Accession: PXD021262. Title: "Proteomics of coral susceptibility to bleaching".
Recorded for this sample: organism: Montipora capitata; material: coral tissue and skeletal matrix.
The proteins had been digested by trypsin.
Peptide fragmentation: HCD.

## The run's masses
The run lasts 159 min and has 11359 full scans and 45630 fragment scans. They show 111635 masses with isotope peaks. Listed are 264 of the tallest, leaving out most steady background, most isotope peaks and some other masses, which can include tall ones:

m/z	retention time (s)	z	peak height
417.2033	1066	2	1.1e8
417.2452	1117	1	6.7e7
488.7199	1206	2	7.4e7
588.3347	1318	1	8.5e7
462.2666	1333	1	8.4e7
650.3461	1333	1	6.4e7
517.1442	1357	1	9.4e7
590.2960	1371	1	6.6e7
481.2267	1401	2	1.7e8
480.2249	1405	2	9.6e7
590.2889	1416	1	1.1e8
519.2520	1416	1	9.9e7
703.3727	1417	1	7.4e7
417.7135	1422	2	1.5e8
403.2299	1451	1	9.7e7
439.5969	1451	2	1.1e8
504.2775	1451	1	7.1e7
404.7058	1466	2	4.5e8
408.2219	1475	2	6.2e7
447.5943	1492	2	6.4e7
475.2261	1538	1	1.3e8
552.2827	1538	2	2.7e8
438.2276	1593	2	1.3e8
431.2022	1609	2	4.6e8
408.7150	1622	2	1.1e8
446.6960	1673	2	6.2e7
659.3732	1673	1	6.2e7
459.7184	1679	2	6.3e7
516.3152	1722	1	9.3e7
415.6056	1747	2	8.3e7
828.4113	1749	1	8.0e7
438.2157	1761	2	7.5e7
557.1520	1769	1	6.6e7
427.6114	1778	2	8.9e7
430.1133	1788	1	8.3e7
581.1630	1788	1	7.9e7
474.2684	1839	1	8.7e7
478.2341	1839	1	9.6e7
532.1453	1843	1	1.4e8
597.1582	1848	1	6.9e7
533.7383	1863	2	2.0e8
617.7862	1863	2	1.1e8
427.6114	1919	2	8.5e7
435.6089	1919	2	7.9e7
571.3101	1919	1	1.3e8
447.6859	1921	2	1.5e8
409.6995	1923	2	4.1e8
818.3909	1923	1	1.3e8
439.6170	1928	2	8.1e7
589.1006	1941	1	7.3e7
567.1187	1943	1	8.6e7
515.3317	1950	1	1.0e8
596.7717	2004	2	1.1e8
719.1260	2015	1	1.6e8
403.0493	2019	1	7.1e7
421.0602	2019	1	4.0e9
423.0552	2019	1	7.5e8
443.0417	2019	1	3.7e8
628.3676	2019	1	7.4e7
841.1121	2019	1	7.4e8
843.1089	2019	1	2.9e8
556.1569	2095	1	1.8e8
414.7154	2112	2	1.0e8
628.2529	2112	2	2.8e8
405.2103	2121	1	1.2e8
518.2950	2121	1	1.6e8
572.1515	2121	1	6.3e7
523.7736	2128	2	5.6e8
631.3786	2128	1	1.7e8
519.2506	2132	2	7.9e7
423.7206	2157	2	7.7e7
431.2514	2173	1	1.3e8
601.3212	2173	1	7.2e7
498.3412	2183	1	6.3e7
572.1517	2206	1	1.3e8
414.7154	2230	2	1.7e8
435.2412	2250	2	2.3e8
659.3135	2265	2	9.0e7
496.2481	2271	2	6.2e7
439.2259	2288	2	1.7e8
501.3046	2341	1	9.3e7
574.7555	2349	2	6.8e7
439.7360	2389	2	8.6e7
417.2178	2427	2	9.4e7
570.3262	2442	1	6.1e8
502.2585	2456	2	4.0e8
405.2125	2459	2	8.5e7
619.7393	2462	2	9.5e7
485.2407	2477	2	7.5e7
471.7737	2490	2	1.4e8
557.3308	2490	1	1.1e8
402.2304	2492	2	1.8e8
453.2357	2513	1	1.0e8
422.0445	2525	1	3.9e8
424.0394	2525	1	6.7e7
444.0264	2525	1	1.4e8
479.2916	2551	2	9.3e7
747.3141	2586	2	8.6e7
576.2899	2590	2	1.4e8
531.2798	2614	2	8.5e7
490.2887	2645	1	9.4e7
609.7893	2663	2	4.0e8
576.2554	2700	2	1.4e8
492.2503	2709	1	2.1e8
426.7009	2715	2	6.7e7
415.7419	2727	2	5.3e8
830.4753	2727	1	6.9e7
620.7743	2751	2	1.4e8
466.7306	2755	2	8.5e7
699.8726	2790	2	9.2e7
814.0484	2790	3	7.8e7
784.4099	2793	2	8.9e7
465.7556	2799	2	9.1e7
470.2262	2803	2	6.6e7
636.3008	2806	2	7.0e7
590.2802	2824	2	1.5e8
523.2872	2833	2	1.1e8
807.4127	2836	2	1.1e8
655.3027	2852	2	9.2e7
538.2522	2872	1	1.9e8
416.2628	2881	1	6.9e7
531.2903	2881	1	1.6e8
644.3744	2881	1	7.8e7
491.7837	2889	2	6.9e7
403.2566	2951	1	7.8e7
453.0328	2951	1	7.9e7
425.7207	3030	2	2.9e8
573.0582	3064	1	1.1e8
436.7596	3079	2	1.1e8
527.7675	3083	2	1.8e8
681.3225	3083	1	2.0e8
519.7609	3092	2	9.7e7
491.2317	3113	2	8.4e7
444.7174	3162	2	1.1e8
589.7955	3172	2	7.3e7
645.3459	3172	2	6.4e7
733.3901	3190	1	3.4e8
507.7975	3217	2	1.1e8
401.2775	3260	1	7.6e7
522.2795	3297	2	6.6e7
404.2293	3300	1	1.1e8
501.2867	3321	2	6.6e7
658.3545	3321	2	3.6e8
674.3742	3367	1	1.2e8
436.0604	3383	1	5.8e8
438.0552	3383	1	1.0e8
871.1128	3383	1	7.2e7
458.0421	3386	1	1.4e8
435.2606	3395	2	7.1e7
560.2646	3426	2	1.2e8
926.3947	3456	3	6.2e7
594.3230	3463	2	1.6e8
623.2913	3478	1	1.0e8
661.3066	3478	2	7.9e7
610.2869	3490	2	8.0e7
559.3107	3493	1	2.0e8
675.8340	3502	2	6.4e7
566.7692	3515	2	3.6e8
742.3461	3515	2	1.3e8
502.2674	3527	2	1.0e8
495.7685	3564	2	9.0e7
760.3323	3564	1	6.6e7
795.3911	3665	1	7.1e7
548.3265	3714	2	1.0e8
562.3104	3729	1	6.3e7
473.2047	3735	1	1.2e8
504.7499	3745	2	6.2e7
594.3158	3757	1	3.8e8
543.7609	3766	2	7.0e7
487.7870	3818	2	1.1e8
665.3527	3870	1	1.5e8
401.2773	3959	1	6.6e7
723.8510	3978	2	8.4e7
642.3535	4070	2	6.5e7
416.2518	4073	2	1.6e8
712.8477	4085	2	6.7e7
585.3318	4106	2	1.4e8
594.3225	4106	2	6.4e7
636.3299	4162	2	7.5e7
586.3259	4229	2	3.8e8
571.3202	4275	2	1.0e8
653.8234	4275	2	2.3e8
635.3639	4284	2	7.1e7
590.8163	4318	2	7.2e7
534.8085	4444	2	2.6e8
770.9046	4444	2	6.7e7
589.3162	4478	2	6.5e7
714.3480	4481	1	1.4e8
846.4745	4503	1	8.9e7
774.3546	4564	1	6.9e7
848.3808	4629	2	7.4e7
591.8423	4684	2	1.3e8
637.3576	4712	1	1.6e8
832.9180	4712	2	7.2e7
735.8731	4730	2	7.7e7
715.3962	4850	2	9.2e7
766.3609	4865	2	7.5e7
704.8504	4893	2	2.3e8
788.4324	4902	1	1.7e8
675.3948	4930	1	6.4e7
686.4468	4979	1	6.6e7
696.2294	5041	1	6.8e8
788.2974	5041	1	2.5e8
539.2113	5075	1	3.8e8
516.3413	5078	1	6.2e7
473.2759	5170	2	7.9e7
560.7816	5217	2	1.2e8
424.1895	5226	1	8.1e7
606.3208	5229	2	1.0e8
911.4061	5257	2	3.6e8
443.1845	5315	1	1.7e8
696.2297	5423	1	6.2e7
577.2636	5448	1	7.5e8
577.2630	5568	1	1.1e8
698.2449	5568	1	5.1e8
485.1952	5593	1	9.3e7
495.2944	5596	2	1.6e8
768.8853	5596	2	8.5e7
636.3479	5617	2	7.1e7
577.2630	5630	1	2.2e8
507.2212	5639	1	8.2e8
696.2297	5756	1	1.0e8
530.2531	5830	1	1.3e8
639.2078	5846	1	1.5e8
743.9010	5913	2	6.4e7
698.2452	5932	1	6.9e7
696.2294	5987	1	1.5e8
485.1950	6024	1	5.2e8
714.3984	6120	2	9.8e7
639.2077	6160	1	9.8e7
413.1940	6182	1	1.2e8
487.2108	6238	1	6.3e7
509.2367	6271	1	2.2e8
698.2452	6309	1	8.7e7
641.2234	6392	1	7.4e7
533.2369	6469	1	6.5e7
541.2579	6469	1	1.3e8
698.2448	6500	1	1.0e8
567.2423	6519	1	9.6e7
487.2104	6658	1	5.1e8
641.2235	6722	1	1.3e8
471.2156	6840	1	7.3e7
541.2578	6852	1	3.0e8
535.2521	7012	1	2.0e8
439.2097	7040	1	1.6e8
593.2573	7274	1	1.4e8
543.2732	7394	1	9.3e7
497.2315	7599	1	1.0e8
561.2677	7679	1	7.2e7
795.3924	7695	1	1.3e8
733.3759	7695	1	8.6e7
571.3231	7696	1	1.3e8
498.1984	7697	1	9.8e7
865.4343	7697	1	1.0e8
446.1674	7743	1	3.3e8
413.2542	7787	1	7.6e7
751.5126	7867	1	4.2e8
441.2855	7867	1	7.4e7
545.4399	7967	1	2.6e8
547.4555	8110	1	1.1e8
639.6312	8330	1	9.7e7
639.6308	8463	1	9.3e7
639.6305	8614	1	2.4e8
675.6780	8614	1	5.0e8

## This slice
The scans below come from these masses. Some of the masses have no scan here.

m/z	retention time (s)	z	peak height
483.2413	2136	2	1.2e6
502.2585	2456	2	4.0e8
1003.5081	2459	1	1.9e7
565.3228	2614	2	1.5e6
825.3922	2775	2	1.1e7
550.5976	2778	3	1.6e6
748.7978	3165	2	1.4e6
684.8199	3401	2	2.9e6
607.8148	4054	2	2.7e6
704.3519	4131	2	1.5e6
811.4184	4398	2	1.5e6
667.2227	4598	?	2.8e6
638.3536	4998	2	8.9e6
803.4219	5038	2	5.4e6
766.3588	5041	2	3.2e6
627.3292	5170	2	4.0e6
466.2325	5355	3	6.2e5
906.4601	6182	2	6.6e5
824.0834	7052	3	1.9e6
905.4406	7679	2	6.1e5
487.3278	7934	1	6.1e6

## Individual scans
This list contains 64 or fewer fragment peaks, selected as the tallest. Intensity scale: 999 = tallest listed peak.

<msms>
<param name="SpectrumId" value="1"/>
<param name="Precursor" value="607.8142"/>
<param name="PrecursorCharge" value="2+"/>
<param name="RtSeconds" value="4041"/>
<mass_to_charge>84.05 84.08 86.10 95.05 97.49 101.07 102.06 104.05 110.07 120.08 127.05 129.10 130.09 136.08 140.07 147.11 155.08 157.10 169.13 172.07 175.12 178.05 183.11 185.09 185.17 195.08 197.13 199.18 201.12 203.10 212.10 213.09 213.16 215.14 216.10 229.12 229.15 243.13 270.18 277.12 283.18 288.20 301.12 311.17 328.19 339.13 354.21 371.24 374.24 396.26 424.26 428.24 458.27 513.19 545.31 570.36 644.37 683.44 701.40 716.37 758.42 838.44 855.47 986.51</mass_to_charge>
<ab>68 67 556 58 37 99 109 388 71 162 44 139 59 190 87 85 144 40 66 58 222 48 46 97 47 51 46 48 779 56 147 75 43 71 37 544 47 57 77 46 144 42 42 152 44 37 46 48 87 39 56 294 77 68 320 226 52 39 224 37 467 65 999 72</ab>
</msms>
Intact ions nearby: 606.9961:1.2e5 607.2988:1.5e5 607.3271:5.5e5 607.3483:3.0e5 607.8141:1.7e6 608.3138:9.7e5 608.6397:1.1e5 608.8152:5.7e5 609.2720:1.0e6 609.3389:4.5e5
Top candidate: DLMPGGVSSPVR, probability 99%
Interpreted peaks:
175.12,y1+
371.24,y3+
458.27,y4+
545.31,y5+
644.37,y6+
701.40,y7+
758.42,y8+
855.47,y9+
428.24,y9++
986.51,y10+
229.12,b2+
354.21,y3-NH3+
838.44,y9-NH3+
201.12,a2+
129.10,GV-CO internal
155.08,PG internal
157.10,GV internal
169.13,PV-CO internal
185.09,SP internal
197.13,PV internal
212.10,PGG internal
311.17,PGGV internal
86.10,imm L/I
104.05,imm M

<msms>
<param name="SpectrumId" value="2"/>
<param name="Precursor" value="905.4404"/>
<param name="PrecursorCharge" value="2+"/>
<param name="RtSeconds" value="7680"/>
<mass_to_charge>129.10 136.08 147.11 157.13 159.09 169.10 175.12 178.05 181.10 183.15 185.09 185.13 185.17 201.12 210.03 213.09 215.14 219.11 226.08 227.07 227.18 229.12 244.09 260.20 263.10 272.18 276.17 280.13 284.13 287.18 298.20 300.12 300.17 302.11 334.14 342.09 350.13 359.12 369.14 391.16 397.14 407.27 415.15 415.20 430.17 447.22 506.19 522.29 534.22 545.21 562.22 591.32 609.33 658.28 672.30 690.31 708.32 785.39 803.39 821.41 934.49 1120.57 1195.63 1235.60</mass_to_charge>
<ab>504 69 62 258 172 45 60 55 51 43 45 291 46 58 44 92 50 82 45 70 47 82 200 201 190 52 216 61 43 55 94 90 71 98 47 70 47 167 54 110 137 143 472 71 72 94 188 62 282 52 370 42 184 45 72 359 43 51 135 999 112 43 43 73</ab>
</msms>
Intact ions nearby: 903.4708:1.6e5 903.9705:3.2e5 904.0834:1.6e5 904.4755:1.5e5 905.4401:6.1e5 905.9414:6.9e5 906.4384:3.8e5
Top candidate: LAFDQDWIPDSDFKL, probability 99%
Interpreted peaks:
260.20,y2+
407.27,y3+
522.29,y4+
609.33,y5+
821.41,y7+
934.49,y8+
1120.57,y9+
1235.60,y10+
185.13,b2+
447.22,b4+
690.31,b6+
591.32,y5-H2O+
803.39,y7-H2O+
672.30,b6-H2O+
157.13,a2+
300.12,PDS internal
334.14,AFD internal
350.13,SDF internal
359.12,DQD internal
391.16,FDQ internal
415.15,PDSD internal
415.20,DWI internal
430.17,QDW internal
506.19,FDQD internal
562.22,PDSDF internal
159.09,imm W

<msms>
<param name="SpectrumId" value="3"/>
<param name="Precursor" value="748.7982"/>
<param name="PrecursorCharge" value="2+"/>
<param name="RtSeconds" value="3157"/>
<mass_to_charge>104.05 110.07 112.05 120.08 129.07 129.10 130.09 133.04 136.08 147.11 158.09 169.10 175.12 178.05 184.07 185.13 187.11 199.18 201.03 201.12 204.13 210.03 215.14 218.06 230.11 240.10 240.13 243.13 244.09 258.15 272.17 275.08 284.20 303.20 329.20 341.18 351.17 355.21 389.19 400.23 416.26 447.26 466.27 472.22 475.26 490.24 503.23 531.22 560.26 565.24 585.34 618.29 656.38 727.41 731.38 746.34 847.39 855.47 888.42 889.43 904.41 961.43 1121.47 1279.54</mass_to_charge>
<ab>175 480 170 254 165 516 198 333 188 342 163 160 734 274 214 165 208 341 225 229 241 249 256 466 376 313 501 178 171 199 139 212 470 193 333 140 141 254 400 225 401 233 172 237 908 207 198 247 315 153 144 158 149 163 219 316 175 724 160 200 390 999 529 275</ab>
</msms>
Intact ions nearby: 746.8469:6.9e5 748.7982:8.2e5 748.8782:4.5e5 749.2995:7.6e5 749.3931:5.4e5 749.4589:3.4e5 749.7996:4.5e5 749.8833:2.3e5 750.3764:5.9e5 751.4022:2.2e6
Top candidate: GC[Carbamidomethyl]GTC[Carbamidomethyl]GGTWC[Carbamidomethyl]AGPR, probability 99%
Interpreted peaks:
175.12,y1+
272.17,y2+
329.20,y3+
400.23,y4+
560.26,y5+
746.34,y6+
847.39,y7+
904.41,y8+
961.43,y9+
1121.47,y10+
1279.54,y12+
218.06,b2+
275.08,b3+
158.09,y1-NH3+
133.04,imm C(cam)

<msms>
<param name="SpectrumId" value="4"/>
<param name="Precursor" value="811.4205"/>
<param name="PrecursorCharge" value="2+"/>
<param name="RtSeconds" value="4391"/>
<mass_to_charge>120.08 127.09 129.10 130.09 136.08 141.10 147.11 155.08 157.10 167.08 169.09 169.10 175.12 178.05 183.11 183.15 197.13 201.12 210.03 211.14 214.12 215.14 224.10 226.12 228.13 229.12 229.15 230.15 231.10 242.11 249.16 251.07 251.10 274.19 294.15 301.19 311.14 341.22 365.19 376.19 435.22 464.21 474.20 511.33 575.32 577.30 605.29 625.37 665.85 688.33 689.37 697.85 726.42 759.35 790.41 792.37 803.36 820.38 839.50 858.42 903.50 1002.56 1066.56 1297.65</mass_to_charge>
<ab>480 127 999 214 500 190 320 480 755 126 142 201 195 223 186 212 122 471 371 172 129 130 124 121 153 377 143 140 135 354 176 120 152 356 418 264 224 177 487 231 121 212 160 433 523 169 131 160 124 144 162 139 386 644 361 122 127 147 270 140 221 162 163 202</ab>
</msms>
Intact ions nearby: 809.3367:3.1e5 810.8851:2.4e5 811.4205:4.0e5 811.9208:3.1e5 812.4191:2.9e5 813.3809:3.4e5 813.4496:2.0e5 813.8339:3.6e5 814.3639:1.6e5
Top candidate: GVAPGSSYLTNPIAM[Oxidation]K, probability 99%
Interpreted peaks:
147.11,y1+
294.15,y2+
365.19,y3+
575.32,y5+
689.37,y6+
790.41,y7+
903.50,y8+
1066.56,y9+
577.30,y10++
1297.65,y12+
697.85,y13++
157.10,b2+
228.13,b3+
130.09,y1-NH3+
230.15,y2-CH4SO+
301.19,y3-CH4SO+
511.33,y5-CH4SO+
625.37,y6-CH4SO+
726.42,y7-CH4SO+
839.50,y8-CH4SO+
1002.56,y9-CH4SO+
665.85,y13-CH4SO++
129.10,a2+
224.10,PGS-H2O internal
226.12,APG internal
242.11,PGS internal
605.29,PGSSYL internal
136.08,imm Y

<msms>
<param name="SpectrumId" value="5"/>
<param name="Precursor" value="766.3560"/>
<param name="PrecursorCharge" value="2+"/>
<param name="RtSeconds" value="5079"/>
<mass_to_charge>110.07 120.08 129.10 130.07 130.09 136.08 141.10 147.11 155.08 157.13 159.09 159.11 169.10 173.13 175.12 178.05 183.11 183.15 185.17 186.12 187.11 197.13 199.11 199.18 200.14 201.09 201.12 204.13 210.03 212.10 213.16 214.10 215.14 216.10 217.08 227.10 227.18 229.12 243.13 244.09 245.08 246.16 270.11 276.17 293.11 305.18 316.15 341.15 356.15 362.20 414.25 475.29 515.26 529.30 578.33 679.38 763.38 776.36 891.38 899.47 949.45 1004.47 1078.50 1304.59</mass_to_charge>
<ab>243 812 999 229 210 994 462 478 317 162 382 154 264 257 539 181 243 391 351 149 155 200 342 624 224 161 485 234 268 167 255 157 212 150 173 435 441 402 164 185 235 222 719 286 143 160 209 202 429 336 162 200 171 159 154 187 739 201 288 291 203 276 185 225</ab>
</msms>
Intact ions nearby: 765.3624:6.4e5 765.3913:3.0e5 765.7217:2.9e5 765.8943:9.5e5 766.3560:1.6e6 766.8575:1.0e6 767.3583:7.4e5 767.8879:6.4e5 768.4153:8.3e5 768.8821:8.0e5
Top candidate: APGDYEGYGFLGTGK, probability 99%
Interpreted peaks:
147.11,y1+
204.13,y2+
305.18,y3+
362.20,y4+
475.29,y5+
679.38,y7+
899.47,y9+
169.10,b2+
341.15,b4+
129.10,y1-H2O+
130.09,y1-NH3+
186.12,y2-H2O+
187.11,y2-NH3+
141.10,a2+
216.10,GTG internal
270.11,PGD internal
120.08,imm F
136.08,imm Y

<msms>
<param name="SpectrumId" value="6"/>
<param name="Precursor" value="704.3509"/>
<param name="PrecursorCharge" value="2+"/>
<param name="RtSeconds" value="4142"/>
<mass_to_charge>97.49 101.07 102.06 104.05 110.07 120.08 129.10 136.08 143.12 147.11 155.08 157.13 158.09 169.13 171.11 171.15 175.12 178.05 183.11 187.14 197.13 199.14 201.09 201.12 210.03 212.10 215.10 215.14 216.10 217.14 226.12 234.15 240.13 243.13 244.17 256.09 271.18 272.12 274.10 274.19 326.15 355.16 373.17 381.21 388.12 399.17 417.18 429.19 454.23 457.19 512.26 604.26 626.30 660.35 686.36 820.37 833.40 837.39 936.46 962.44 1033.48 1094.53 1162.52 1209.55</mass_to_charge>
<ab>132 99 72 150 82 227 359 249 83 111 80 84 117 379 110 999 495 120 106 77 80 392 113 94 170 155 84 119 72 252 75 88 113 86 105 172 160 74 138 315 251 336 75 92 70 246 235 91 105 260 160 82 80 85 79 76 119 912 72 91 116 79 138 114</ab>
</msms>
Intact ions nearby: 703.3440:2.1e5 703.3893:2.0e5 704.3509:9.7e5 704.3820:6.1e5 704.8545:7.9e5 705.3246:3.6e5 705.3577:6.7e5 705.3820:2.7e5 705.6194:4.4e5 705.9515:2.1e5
Top candidate: VVDGTVPNNMFSK, probability 99%
Interpreted peaks:
147.11,y1+
234.15,y2+
381.21,y3+
512.26,y4+
626.30,y5+
837.39,y7+
936.46,y8+
1094.53,y10+
1209.55,y11+
199.14,b2+
129.10,y1-H2O+
820.37,y7-NH3+
454.23,b5-H2O+
171.15,a2+
256.09,DGT-H2O internal
272.12,VDG internal
274.10,DGT internal
326.15,PNN internal
373.17,VDGT internal
457.19,PNNM internal
604.26,PNNMF internal
104.05,imm M
120.08,imm F

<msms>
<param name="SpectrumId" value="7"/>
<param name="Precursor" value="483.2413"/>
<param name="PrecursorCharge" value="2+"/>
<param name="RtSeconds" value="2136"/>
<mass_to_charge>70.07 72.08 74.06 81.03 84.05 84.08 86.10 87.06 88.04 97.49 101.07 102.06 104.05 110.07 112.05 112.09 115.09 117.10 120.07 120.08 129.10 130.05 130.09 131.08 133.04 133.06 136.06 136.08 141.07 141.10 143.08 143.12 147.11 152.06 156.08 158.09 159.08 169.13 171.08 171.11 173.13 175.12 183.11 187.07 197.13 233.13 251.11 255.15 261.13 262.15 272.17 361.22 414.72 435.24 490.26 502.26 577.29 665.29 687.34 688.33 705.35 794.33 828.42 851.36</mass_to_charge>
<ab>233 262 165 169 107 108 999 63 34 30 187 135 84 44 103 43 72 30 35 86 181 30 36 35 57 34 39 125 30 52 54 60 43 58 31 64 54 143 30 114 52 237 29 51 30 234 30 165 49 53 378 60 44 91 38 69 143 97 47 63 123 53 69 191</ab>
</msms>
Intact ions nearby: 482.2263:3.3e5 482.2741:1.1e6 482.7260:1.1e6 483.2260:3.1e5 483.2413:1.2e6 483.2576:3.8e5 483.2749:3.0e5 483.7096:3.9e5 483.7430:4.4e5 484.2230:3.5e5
Top candidate: M[Oxidation]LQSEVSR, probability 99%
Interpreted peaks:
175.12,y1+
262.15,y2+
361.22,y3+
490.26,y4+
577.29,y5+
705.35,y6+
261.13,b2+
158.09,y1-NH3+
687.34,y6-H2O+
688.33,y6-NH3+
197.13,b2-CH4SO+
233.13,a2+
72.08,imm V
84.05,imm E-H2O
86.10,imm L/I
101.07,imm Q
102.06,imm E
104.05,imm M
112.09,imm R-NH3

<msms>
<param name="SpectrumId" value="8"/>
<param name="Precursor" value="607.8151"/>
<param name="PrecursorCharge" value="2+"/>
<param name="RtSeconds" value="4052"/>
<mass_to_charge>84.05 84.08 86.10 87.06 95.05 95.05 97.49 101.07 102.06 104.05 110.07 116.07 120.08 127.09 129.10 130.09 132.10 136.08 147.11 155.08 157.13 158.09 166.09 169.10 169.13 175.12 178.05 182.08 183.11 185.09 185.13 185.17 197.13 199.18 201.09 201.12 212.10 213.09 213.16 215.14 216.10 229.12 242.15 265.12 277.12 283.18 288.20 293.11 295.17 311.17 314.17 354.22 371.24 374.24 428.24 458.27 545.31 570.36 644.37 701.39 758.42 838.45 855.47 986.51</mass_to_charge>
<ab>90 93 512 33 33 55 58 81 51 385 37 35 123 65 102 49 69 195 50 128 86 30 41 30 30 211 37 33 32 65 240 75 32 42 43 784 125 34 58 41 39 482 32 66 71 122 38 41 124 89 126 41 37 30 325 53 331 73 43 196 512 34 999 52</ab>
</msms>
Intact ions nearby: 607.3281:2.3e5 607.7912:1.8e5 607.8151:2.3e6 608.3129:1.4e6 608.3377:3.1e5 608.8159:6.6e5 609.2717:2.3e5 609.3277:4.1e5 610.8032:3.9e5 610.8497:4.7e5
The same precursor as scan 1 and at about the same time. Shared peaks include scan 1's y4+, y5+, y6+, y7+, y8+, y9+, y9++ and y10+.
Top candidate: DLMPGGVSSPVR, probability 99%
Interpreted peaks:
175.12,y1+
371.24,y3+
458.27,y4+
545.31,y5+
644.37,y6+
701.39,y7+
758.42,y8+
855.47,y9+
428.24,y9++
986.51,y10+
229.12,b2+
158.09,y1-NH3+
354.22,y3-NH3+
838.45,y9-NH3+
201.12,a2+
127.09,PG-CO internal
155.08,PG internal
169.13,PV-CO internal
185.09,SP internal
197.13,PV internal
212.10,PGG internal
311.17,PGGV internal
86.10,imm L/I
104.05,imm M

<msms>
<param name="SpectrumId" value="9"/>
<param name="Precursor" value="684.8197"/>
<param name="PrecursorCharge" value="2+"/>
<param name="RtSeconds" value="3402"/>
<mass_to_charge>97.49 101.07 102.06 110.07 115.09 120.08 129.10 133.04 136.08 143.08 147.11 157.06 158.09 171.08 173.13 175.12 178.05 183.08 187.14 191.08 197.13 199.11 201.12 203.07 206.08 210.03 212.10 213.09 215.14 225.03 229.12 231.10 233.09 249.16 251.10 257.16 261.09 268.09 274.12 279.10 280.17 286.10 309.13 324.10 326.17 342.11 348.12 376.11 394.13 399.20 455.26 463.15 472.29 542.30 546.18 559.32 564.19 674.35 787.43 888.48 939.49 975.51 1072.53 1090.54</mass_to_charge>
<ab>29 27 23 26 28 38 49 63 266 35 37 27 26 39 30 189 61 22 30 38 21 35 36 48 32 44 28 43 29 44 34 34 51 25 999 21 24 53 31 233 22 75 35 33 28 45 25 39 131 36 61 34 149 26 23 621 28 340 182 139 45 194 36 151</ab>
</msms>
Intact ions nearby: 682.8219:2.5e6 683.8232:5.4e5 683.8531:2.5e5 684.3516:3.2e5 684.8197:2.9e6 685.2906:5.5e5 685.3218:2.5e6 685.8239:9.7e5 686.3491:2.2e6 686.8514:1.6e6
Top candidate: DYDSTLDSPTVR, probability 99%
Interpreted peaks:
175.12,y1+
472.29,y4+
559.32,y5+
674.35,y6+
787.43,y7+
888.48,y8+
975.51,y9+
1090.54,y10+
279.10,b2+
394.13,b3+
158.09,y1-NH3+
257.16,y2-NH3+
455.26,y4-NH3+
542.30,y5-NH3+
1072.53,y10-H2O+
261.09,b2-H2O+
376.11,b3-H2O+
463.15,b4-H2O+
564.19,b5-H2O+
251.10,a2+
173.13,TV-CO internal
187.14,TL-CO internal
197.13,TL-H2O internal
199.11,PT internal
201.12,TV internal
203.07,DS internal
215.14,TL internal
229.12,LD internal
136.08,imm Y

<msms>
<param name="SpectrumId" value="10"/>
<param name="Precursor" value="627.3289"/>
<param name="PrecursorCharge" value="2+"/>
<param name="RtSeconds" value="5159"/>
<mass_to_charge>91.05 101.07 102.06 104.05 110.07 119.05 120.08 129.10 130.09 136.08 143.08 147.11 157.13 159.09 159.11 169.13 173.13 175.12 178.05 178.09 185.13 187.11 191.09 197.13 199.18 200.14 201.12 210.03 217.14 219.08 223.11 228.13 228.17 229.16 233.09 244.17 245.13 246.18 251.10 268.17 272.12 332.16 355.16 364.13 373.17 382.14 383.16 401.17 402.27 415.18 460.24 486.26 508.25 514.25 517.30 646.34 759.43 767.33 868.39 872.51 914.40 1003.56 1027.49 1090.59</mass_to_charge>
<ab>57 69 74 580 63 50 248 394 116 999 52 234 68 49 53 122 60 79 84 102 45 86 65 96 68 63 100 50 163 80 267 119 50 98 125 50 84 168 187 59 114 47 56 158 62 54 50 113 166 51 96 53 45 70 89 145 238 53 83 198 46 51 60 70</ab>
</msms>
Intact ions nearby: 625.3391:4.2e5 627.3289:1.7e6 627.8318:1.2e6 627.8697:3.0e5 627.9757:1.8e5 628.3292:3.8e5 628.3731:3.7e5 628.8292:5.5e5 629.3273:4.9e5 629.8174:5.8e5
Top candidate: YSMLIEDGVVK, probability 99%
Interpreted peaks:
147.11,y1+
246.18,y2+
402.27,y4+
517.30,y5+
646.34,y6+
759.43,y7+
872.51,y8+
1003.56,y9+
1090.59,y10+
251.10,b2+
382.14,b3+
129.10,y1-H2O+
130.09,y1-NH3+
228.17,y2-H2O+
229.16,y2-NH3+
233.09,b2-H2O+
364.13,b3-H2O+
223.11,a2+
191.09,SM-CO internal
217.14,ML-CO internal
219.08,SM internal
245.13,ML internal
272.12,DGV internal
332.16,SML internal
401.17,EDGV internal
415.18,IEDG internal
102.06,imm E
104.05,imm M
136.08,imm Y

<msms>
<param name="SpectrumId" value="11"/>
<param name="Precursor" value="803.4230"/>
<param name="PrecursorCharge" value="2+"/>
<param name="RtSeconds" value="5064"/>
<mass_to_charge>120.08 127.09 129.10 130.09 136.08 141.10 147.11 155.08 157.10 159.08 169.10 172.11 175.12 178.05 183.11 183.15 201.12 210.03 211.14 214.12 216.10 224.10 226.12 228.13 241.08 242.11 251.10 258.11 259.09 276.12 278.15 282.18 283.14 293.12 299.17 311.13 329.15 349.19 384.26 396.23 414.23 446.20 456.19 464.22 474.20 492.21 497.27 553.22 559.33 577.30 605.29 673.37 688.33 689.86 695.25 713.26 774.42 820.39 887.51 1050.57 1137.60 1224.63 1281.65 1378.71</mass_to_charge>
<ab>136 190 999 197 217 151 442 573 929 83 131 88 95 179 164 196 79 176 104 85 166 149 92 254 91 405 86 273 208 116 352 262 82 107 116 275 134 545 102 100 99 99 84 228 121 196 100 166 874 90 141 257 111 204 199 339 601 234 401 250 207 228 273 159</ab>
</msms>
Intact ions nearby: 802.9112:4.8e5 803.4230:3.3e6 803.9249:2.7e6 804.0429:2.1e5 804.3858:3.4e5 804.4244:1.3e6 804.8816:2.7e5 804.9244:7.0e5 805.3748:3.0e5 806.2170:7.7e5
Against scan 4, the neutral mass is about 15.99 Da lighter. Recurring here: that scan's b2+, b3+ and y1+. Moved by the same mass: that scan's y2+ to 278.15, y3+ to 349.19, y5+ to 559.33, y6+ to 673.37, y7+ to 774.42.
Top candidate: GVAPGSSYLTNPIAMK, probability 99%
Interpreted peaks:
147.11,y1+
278.15,y2+
349.19,y3+
559.33,y5+
673.37,y6+
774.42,y7+
887.51,y8+
1050.57,y9+
1137.60,y10+
1224.63,y11+
1281.65,y12+
1378.71,y13+
689.86,y13++
157.10,b2+
228.13,b3+
130.09,y1-NH3+
129.10,a2+
127.09,PG-CO internal
141.10,AP-CO internal
155.08,PG internal
169.10,AP internal
183.15,PI-CO internal
211.14,PI internal
216.10,TN internal
224.10,PGS-H2O internal
226.12,APG internal
242.11,PGS internal
251.10,SY internal
282.18,PIA internal
329.15,PGSS internal
396.23,NPIA internal
492.21,PGSSY internal
605.29,PGSSYL internal
136.08,imm Y

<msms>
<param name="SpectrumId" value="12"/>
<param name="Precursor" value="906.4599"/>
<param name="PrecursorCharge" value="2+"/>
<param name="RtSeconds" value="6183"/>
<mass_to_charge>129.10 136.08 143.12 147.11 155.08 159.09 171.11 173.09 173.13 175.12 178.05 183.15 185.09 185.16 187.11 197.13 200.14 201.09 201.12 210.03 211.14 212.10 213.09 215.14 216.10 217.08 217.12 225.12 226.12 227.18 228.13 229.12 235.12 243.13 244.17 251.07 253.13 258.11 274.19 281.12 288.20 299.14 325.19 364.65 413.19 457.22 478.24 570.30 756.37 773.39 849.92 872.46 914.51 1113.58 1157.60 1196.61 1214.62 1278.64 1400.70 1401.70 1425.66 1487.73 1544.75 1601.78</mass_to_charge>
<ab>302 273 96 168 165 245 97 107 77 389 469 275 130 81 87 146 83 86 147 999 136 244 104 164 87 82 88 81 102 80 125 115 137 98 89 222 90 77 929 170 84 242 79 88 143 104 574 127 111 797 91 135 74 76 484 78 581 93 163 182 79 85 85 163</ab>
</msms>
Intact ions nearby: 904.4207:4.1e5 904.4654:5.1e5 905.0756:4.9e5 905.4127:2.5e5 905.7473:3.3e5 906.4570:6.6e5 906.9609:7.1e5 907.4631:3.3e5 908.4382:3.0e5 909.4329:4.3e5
Top candidate: unidentified

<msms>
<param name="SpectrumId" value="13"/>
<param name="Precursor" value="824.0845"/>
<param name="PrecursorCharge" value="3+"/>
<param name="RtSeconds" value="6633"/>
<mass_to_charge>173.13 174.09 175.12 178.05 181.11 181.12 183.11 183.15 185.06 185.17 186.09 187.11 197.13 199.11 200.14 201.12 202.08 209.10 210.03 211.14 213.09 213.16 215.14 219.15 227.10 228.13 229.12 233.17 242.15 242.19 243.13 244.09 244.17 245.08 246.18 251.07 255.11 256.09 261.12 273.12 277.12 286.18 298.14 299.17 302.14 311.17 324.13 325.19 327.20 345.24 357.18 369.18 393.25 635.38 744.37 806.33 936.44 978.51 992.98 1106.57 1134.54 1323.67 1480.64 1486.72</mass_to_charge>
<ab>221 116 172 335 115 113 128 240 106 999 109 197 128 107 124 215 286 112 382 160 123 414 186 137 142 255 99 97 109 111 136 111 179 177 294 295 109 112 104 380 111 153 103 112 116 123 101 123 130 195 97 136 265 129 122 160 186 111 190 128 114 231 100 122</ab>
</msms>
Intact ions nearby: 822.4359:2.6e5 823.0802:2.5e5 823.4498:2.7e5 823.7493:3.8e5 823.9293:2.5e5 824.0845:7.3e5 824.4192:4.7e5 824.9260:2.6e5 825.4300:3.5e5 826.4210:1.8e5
Top candidate: GVPGLPGEAGEKGSQGD[Methyl]PGPPGPSGVR, probability 25%; or SLQEDEEGFSRGIFRFLPWR via the M+1 peak, probability 5%; or none of these, probability 70%
Interpreted peaks for the first candidate:
175.12,y1+
1106.57,y12+
311.17,b4+

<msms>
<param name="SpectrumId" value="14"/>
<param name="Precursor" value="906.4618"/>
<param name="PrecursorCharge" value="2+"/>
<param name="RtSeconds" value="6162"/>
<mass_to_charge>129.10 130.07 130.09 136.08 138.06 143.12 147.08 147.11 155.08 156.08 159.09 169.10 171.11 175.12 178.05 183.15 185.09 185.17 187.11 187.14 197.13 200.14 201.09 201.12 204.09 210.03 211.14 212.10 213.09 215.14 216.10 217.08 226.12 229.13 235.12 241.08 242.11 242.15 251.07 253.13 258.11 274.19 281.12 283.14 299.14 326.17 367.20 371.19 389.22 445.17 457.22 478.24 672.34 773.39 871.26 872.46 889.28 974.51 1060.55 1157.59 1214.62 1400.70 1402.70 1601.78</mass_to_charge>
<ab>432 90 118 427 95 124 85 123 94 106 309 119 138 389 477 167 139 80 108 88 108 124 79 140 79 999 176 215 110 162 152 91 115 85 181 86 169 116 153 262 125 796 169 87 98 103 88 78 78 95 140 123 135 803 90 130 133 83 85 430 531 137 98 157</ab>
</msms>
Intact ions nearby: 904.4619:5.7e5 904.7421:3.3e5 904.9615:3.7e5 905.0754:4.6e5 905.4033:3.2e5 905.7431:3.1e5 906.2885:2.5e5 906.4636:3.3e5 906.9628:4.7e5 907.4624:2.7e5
Top candidate: unknown

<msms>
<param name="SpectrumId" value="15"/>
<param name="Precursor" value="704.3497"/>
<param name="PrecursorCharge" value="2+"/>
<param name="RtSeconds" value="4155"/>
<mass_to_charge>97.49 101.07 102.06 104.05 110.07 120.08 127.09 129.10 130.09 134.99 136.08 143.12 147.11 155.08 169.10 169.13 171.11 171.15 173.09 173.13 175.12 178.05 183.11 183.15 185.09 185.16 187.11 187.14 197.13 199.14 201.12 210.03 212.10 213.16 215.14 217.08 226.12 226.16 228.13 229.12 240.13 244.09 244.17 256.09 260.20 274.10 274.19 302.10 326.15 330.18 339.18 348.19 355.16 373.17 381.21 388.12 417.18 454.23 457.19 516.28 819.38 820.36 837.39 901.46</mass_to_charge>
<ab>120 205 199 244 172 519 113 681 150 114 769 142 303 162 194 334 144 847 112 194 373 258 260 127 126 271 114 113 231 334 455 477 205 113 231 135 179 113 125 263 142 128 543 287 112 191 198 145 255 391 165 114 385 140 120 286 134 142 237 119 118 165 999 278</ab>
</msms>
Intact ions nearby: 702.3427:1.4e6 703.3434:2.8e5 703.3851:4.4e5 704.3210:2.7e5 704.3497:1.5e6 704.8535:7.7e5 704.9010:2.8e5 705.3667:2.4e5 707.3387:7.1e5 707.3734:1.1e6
Same precursor as scan 6 and at about the same time. Shared peaks include that scan's b2+, y1+, y3+ and y7+.
Top candidate: VVDGTVPNNMFSK, probability 65%; or none of these, probability 35%
Interpreted peaks:
147.11,y1+
381.21,y3+
837.39,y7+
199.14,b2+
129.10,y1-H2O+
130.09,y1-NH3+
819.38,y7-H2O+
820.36,y7-NH3+
454.23,b5-H2O+
171.15,a2+
256.09,DGT-H2O internal
274.10,DGT internal
326.15,PNN internal
373.17,VDGT internal
457.19,PNNM internal
104.05,imm M
120.08,imm F

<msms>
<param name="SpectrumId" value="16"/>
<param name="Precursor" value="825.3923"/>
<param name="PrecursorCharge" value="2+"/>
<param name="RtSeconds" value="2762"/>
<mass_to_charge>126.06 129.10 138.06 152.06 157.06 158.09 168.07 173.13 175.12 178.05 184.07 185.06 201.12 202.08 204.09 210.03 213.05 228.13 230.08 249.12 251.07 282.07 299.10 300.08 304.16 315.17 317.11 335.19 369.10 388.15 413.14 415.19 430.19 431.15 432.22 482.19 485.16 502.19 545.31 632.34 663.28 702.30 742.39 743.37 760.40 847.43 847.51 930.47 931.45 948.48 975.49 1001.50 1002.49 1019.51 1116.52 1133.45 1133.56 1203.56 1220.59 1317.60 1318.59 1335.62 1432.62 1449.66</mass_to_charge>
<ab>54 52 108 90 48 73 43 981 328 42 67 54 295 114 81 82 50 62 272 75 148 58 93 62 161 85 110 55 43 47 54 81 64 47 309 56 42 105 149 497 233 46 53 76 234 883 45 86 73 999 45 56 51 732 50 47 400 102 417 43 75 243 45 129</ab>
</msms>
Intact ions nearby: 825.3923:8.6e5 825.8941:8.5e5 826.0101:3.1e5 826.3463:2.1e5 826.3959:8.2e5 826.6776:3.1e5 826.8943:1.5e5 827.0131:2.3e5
Top candidate: SLNDSNATSQSLQER, probability 99%
Interpreted peaks:
175.12,y1+
304.16,y2+
432.22,y3+
545.31,y4+
632.34,y5+
760.40,y6+
847.43,y7+
948.48,y8+
1019.51,y9+
1133.56,y10+
1220.59,y11+
1335.62,y12+
1449.66,y13+
201.12,b2+
315.17,b3+
430.19,b4+
702.30,b7+
158.09,y1-NH3+
415.19,y3-NH3+
742.39,y6-H2O+
743.37,y6-NH3+
930.47,y8-H2O+
931.45,y8-NH3+
1001.50,y9-H2O+
1002.49,y9-NH3+
1116.52,y10-NH3+
1203.56,y11-NH3+
1317.60,y12-H2O+
1318.59,y12-NH3+
1432.62,y13-NH3+
173.13,a2+
184.07,SN-H2O internal
202.08,SN internal
228.13,LN internal
230.08,ND internal
299.10,NDS-H2O internal
317.11,NDS internal
388.15,DSNA internal
431.15,NDSN internal

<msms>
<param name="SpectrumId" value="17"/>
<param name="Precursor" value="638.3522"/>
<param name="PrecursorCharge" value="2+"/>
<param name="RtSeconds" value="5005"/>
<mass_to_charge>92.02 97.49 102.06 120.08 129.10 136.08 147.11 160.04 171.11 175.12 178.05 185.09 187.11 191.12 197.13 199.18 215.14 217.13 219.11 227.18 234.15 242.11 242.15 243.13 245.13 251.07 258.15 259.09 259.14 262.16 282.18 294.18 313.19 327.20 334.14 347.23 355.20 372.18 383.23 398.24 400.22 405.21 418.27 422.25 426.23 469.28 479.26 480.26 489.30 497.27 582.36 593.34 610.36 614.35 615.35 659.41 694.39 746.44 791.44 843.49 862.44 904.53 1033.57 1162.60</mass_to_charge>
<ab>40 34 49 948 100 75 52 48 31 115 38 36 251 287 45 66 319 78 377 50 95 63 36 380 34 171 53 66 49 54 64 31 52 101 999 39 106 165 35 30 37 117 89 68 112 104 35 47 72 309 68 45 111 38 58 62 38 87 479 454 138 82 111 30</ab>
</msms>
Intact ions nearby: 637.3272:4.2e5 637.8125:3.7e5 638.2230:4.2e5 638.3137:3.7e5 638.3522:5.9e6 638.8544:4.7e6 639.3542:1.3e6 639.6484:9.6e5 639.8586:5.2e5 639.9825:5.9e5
Top candidate: FADVPSGLAAISK, probability 70%; or FADVPSGIAAISK, probability 30%
Mass alone cannot separate the I and L versions.
Interpreted peaks for the first candidate:
147.11,y1+
234.15,y2+
347.23,y3+
418.27,y4+
489.30,y5+
659.41,y7+
746.44,y8+
843.49,y9+
422.25,y9++
219.11,b2+
334.14,b3+
129.10,y1-H2O+
191.12,a2+
171.11,GL internal
185.09,PS internal
197.13,VP internal
242.11,PSG internal
242.15,GLA internal
258.15,SGL internal
313.19,GLAA internal
355.20,PSGL internal
426.23,PSGLA internal
497.27,PSGLAA internal
120.08,imm F

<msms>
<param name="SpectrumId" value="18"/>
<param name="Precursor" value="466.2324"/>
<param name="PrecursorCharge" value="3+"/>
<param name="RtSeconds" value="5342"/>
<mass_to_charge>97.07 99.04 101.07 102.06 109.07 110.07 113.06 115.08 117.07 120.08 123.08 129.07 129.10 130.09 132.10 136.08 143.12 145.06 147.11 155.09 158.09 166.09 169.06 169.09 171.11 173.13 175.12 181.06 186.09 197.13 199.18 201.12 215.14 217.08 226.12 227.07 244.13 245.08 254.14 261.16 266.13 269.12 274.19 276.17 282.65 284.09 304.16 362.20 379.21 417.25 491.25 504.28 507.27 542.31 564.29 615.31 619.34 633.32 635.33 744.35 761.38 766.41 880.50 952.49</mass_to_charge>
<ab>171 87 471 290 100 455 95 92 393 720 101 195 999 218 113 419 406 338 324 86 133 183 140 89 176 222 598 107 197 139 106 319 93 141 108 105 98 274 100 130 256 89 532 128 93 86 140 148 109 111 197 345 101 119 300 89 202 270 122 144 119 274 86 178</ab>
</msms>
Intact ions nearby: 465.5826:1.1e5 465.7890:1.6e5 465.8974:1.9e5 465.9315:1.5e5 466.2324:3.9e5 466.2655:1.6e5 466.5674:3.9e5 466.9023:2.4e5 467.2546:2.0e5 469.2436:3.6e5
Top candidate: SGQDEIFKETNK via the M+1 peak, probability 70%; or SGQEDIFKETNK via the M+1 peak, probability 30%
The fragments do not clearly separate these candidates.
Interpreted peaks for the first candidate:
147.11,y1+
261.16,y2+
362.20,y3+
491.25,y4+
619.34,y5+
766.41,y6+
145.06,b2+
129.10,y1-H2O+
130.09,y1-NH3+
244.13,y2-NH3+
117.07,a2+
101.07,imm Q
102.06,imm E
120.08,imm F

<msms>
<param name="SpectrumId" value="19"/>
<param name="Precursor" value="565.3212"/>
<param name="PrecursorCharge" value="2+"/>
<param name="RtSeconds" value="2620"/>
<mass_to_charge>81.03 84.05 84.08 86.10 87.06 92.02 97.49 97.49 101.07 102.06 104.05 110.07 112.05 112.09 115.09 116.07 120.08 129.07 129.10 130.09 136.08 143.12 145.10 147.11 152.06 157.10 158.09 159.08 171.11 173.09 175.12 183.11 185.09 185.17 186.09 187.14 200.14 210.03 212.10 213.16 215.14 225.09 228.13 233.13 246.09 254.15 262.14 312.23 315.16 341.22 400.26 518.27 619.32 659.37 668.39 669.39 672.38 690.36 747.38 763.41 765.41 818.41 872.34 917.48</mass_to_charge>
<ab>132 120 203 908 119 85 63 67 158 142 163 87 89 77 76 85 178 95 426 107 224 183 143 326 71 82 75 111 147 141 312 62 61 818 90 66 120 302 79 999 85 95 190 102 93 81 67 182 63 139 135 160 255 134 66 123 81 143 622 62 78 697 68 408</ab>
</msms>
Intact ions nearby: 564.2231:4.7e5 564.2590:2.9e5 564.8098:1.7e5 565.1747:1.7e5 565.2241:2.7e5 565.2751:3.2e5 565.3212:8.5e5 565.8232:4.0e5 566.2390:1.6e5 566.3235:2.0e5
Top candidate: VLVAGATGQTGR, probability 99%
Interpreted peaks:
175.12,y1+
518.27,y5+
619.32,y6+
690.36,y7+
747.38,y8+
818.41,y9+
917.48,y10+
213.16,b2+
312.23,b3+
158.09,y1-NH3+
185.17,a2+
129.07,AG internal
143.12,VA-CO internal
145.10,AT-CO internal
159.08,TG internal
171.11,VA internal
173.09,AT internal
186.09,GQ internal
228.13,VAG internal
341.22,LVAG internal
84.05,imm Q-NH3
86.10,imm L/I
101.07,imm Q
112.09,imm R-NH3

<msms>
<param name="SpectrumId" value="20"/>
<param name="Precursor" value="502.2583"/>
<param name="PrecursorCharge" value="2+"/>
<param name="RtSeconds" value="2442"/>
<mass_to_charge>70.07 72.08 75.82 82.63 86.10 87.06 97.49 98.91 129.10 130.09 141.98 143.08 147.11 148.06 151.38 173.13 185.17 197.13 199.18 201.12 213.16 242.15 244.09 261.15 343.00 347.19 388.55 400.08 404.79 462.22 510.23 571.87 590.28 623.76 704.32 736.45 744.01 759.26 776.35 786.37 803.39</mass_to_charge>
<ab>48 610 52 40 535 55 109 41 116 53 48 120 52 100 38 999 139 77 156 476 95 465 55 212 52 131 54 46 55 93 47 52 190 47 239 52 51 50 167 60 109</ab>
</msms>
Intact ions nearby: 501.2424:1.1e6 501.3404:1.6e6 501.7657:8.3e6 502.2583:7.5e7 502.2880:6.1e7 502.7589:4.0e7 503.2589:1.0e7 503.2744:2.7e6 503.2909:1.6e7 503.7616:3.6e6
Top candidate: SLVNGADAEK, probability 99%
Interpreted peaks:
147.11,y1+
347.19,y3+
462.22,y4+
590.28,y6+
704.32,y7+
803.39,y8+
201.12,b2+
129.10,y1-H2O+
130.09,y1-NH3+
786.37,y8-NH3+
173.13,a2+
185.17,LV-CO internal
213.16,LV internal
244.09,GAD internal
72.08,imm V
86.10,imm L/I
87.06,imm N

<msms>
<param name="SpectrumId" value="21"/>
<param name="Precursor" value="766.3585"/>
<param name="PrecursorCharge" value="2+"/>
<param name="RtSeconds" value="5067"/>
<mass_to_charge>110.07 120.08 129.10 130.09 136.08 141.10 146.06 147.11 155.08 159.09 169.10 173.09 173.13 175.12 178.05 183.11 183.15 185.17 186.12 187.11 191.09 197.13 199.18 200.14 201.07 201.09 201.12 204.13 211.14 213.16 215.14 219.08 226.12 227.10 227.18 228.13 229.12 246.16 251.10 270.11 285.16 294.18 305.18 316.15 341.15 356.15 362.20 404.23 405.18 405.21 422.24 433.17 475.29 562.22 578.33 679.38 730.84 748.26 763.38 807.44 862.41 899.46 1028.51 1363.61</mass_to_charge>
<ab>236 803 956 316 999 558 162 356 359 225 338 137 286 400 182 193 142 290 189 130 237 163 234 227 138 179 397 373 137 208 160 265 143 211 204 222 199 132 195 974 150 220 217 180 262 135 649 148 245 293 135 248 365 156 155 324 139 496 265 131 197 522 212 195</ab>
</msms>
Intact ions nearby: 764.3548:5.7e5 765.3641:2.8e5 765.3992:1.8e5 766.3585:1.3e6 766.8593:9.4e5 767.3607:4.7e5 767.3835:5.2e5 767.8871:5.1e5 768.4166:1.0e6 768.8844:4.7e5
The same precursor as scan 5 and at about the same time. The peaks in common include scan 5's b4+, y1+, y2+, y3+, y4+, y5+, y7+ and y9+.
Top candidate: APGDYEGYGFLGTGK, probability 99%
Interpreted peaks:
147.11,y1+
204.13,y2+
305.18,y3+
362.20,y4+
475.29,y5+
679.38,y7+
899.46,y9+
1028.51,y10+
1363.61,y13+
730.84,y14++
169.10,b2+
226.12,b3+
341.15,b4+
129.10,y1-H2O+
130.09,y1-NH3+
186.12,y2-H2O+
187.11,y2-NH3+
141.10,a2+
270.11,PGD internal
433.17,PGDY internal
562.22,PGDYE internal
120.08,imm F
136.08,imm Y

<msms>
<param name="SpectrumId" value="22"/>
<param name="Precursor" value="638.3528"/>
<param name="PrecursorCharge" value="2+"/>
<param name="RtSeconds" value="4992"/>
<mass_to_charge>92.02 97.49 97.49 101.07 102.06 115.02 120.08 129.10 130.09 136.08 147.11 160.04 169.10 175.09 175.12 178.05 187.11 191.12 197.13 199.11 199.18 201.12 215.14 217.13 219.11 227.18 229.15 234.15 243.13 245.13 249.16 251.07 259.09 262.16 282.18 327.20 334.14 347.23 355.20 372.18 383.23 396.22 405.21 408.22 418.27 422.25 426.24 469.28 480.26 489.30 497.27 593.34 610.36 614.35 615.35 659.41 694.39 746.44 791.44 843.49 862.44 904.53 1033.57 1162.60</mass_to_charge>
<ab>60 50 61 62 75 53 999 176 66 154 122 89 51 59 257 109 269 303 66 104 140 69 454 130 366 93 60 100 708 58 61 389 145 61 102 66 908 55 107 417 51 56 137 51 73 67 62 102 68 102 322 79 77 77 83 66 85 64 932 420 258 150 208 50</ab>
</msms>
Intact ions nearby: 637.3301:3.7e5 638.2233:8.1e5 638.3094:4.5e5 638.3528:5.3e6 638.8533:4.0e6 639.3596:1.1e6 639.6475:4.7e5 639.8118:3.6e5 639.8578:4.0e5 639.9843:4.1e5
Top candidate: FADVPSGLAAISK, probability 65%; or FADVPSGIAAISK, probability 30%
Mass alone cannot separate the I and L versions.
Interpreted peaks for the first candidate:
147.11,y1+
234.15,y2+
347.23,y3+
418.27,y4+
489.30,y5+
659.41,y7+
746.44,y8+
843.49,y9+
422.25,y9++
219.11,b2+
334.14,b3+
129.10,y1-H2O+
130.09,y1-NH3+
191.12,a2+
355.20,PSGL internal
426.24,PSGLA internal
497.27,PSGLAA internal
120.08,imm F

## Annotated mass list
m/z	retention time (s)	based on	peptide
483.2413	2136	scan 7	M[Oxidation]LQSEVSR
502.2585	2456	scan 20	SLVNGADAEK
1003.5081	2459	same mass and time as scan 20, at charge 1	SLVNGADAEK
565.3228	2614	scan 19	VLVAGATGQTGR
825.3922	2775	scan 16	SLNDSNATSQSLQER
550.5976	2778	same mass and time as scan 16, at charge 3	SLNDSNATSQSLQER
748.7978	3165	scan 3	GC[Carbamidomethyl]GTC[Carbamidomethyl]GGTWC[Carbamidomethyl]AGPR
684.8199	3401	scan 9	DYDSTLDSPTVR
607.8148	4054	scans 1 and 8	DLMPGGVSSPVR
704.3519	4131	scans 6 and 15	VVDGTVPNNMFSK
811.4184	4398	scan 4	GVAPGSSYLTNPIAM[Oxidation]K
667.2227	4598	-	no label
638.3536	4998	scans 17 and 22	FADVPSGLAAISK (I or L uncertain)
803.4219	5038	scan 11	GVAPGSSYLTNPIAMK
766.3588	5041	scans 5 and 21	APGDYEGYGFLGTGK
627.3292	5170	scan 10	YSMLIEDGVVK
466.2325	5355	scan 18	SGQDEIFKETNK via the M+1 peak (uncertain)
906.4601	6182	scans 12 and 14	no label
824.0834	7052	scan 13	GVPGLPGEAGEKGSQGD[Methyl]PGPPGPSGVR (only a guess)
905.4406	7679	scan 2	LAFDQDWIPDSDFKL
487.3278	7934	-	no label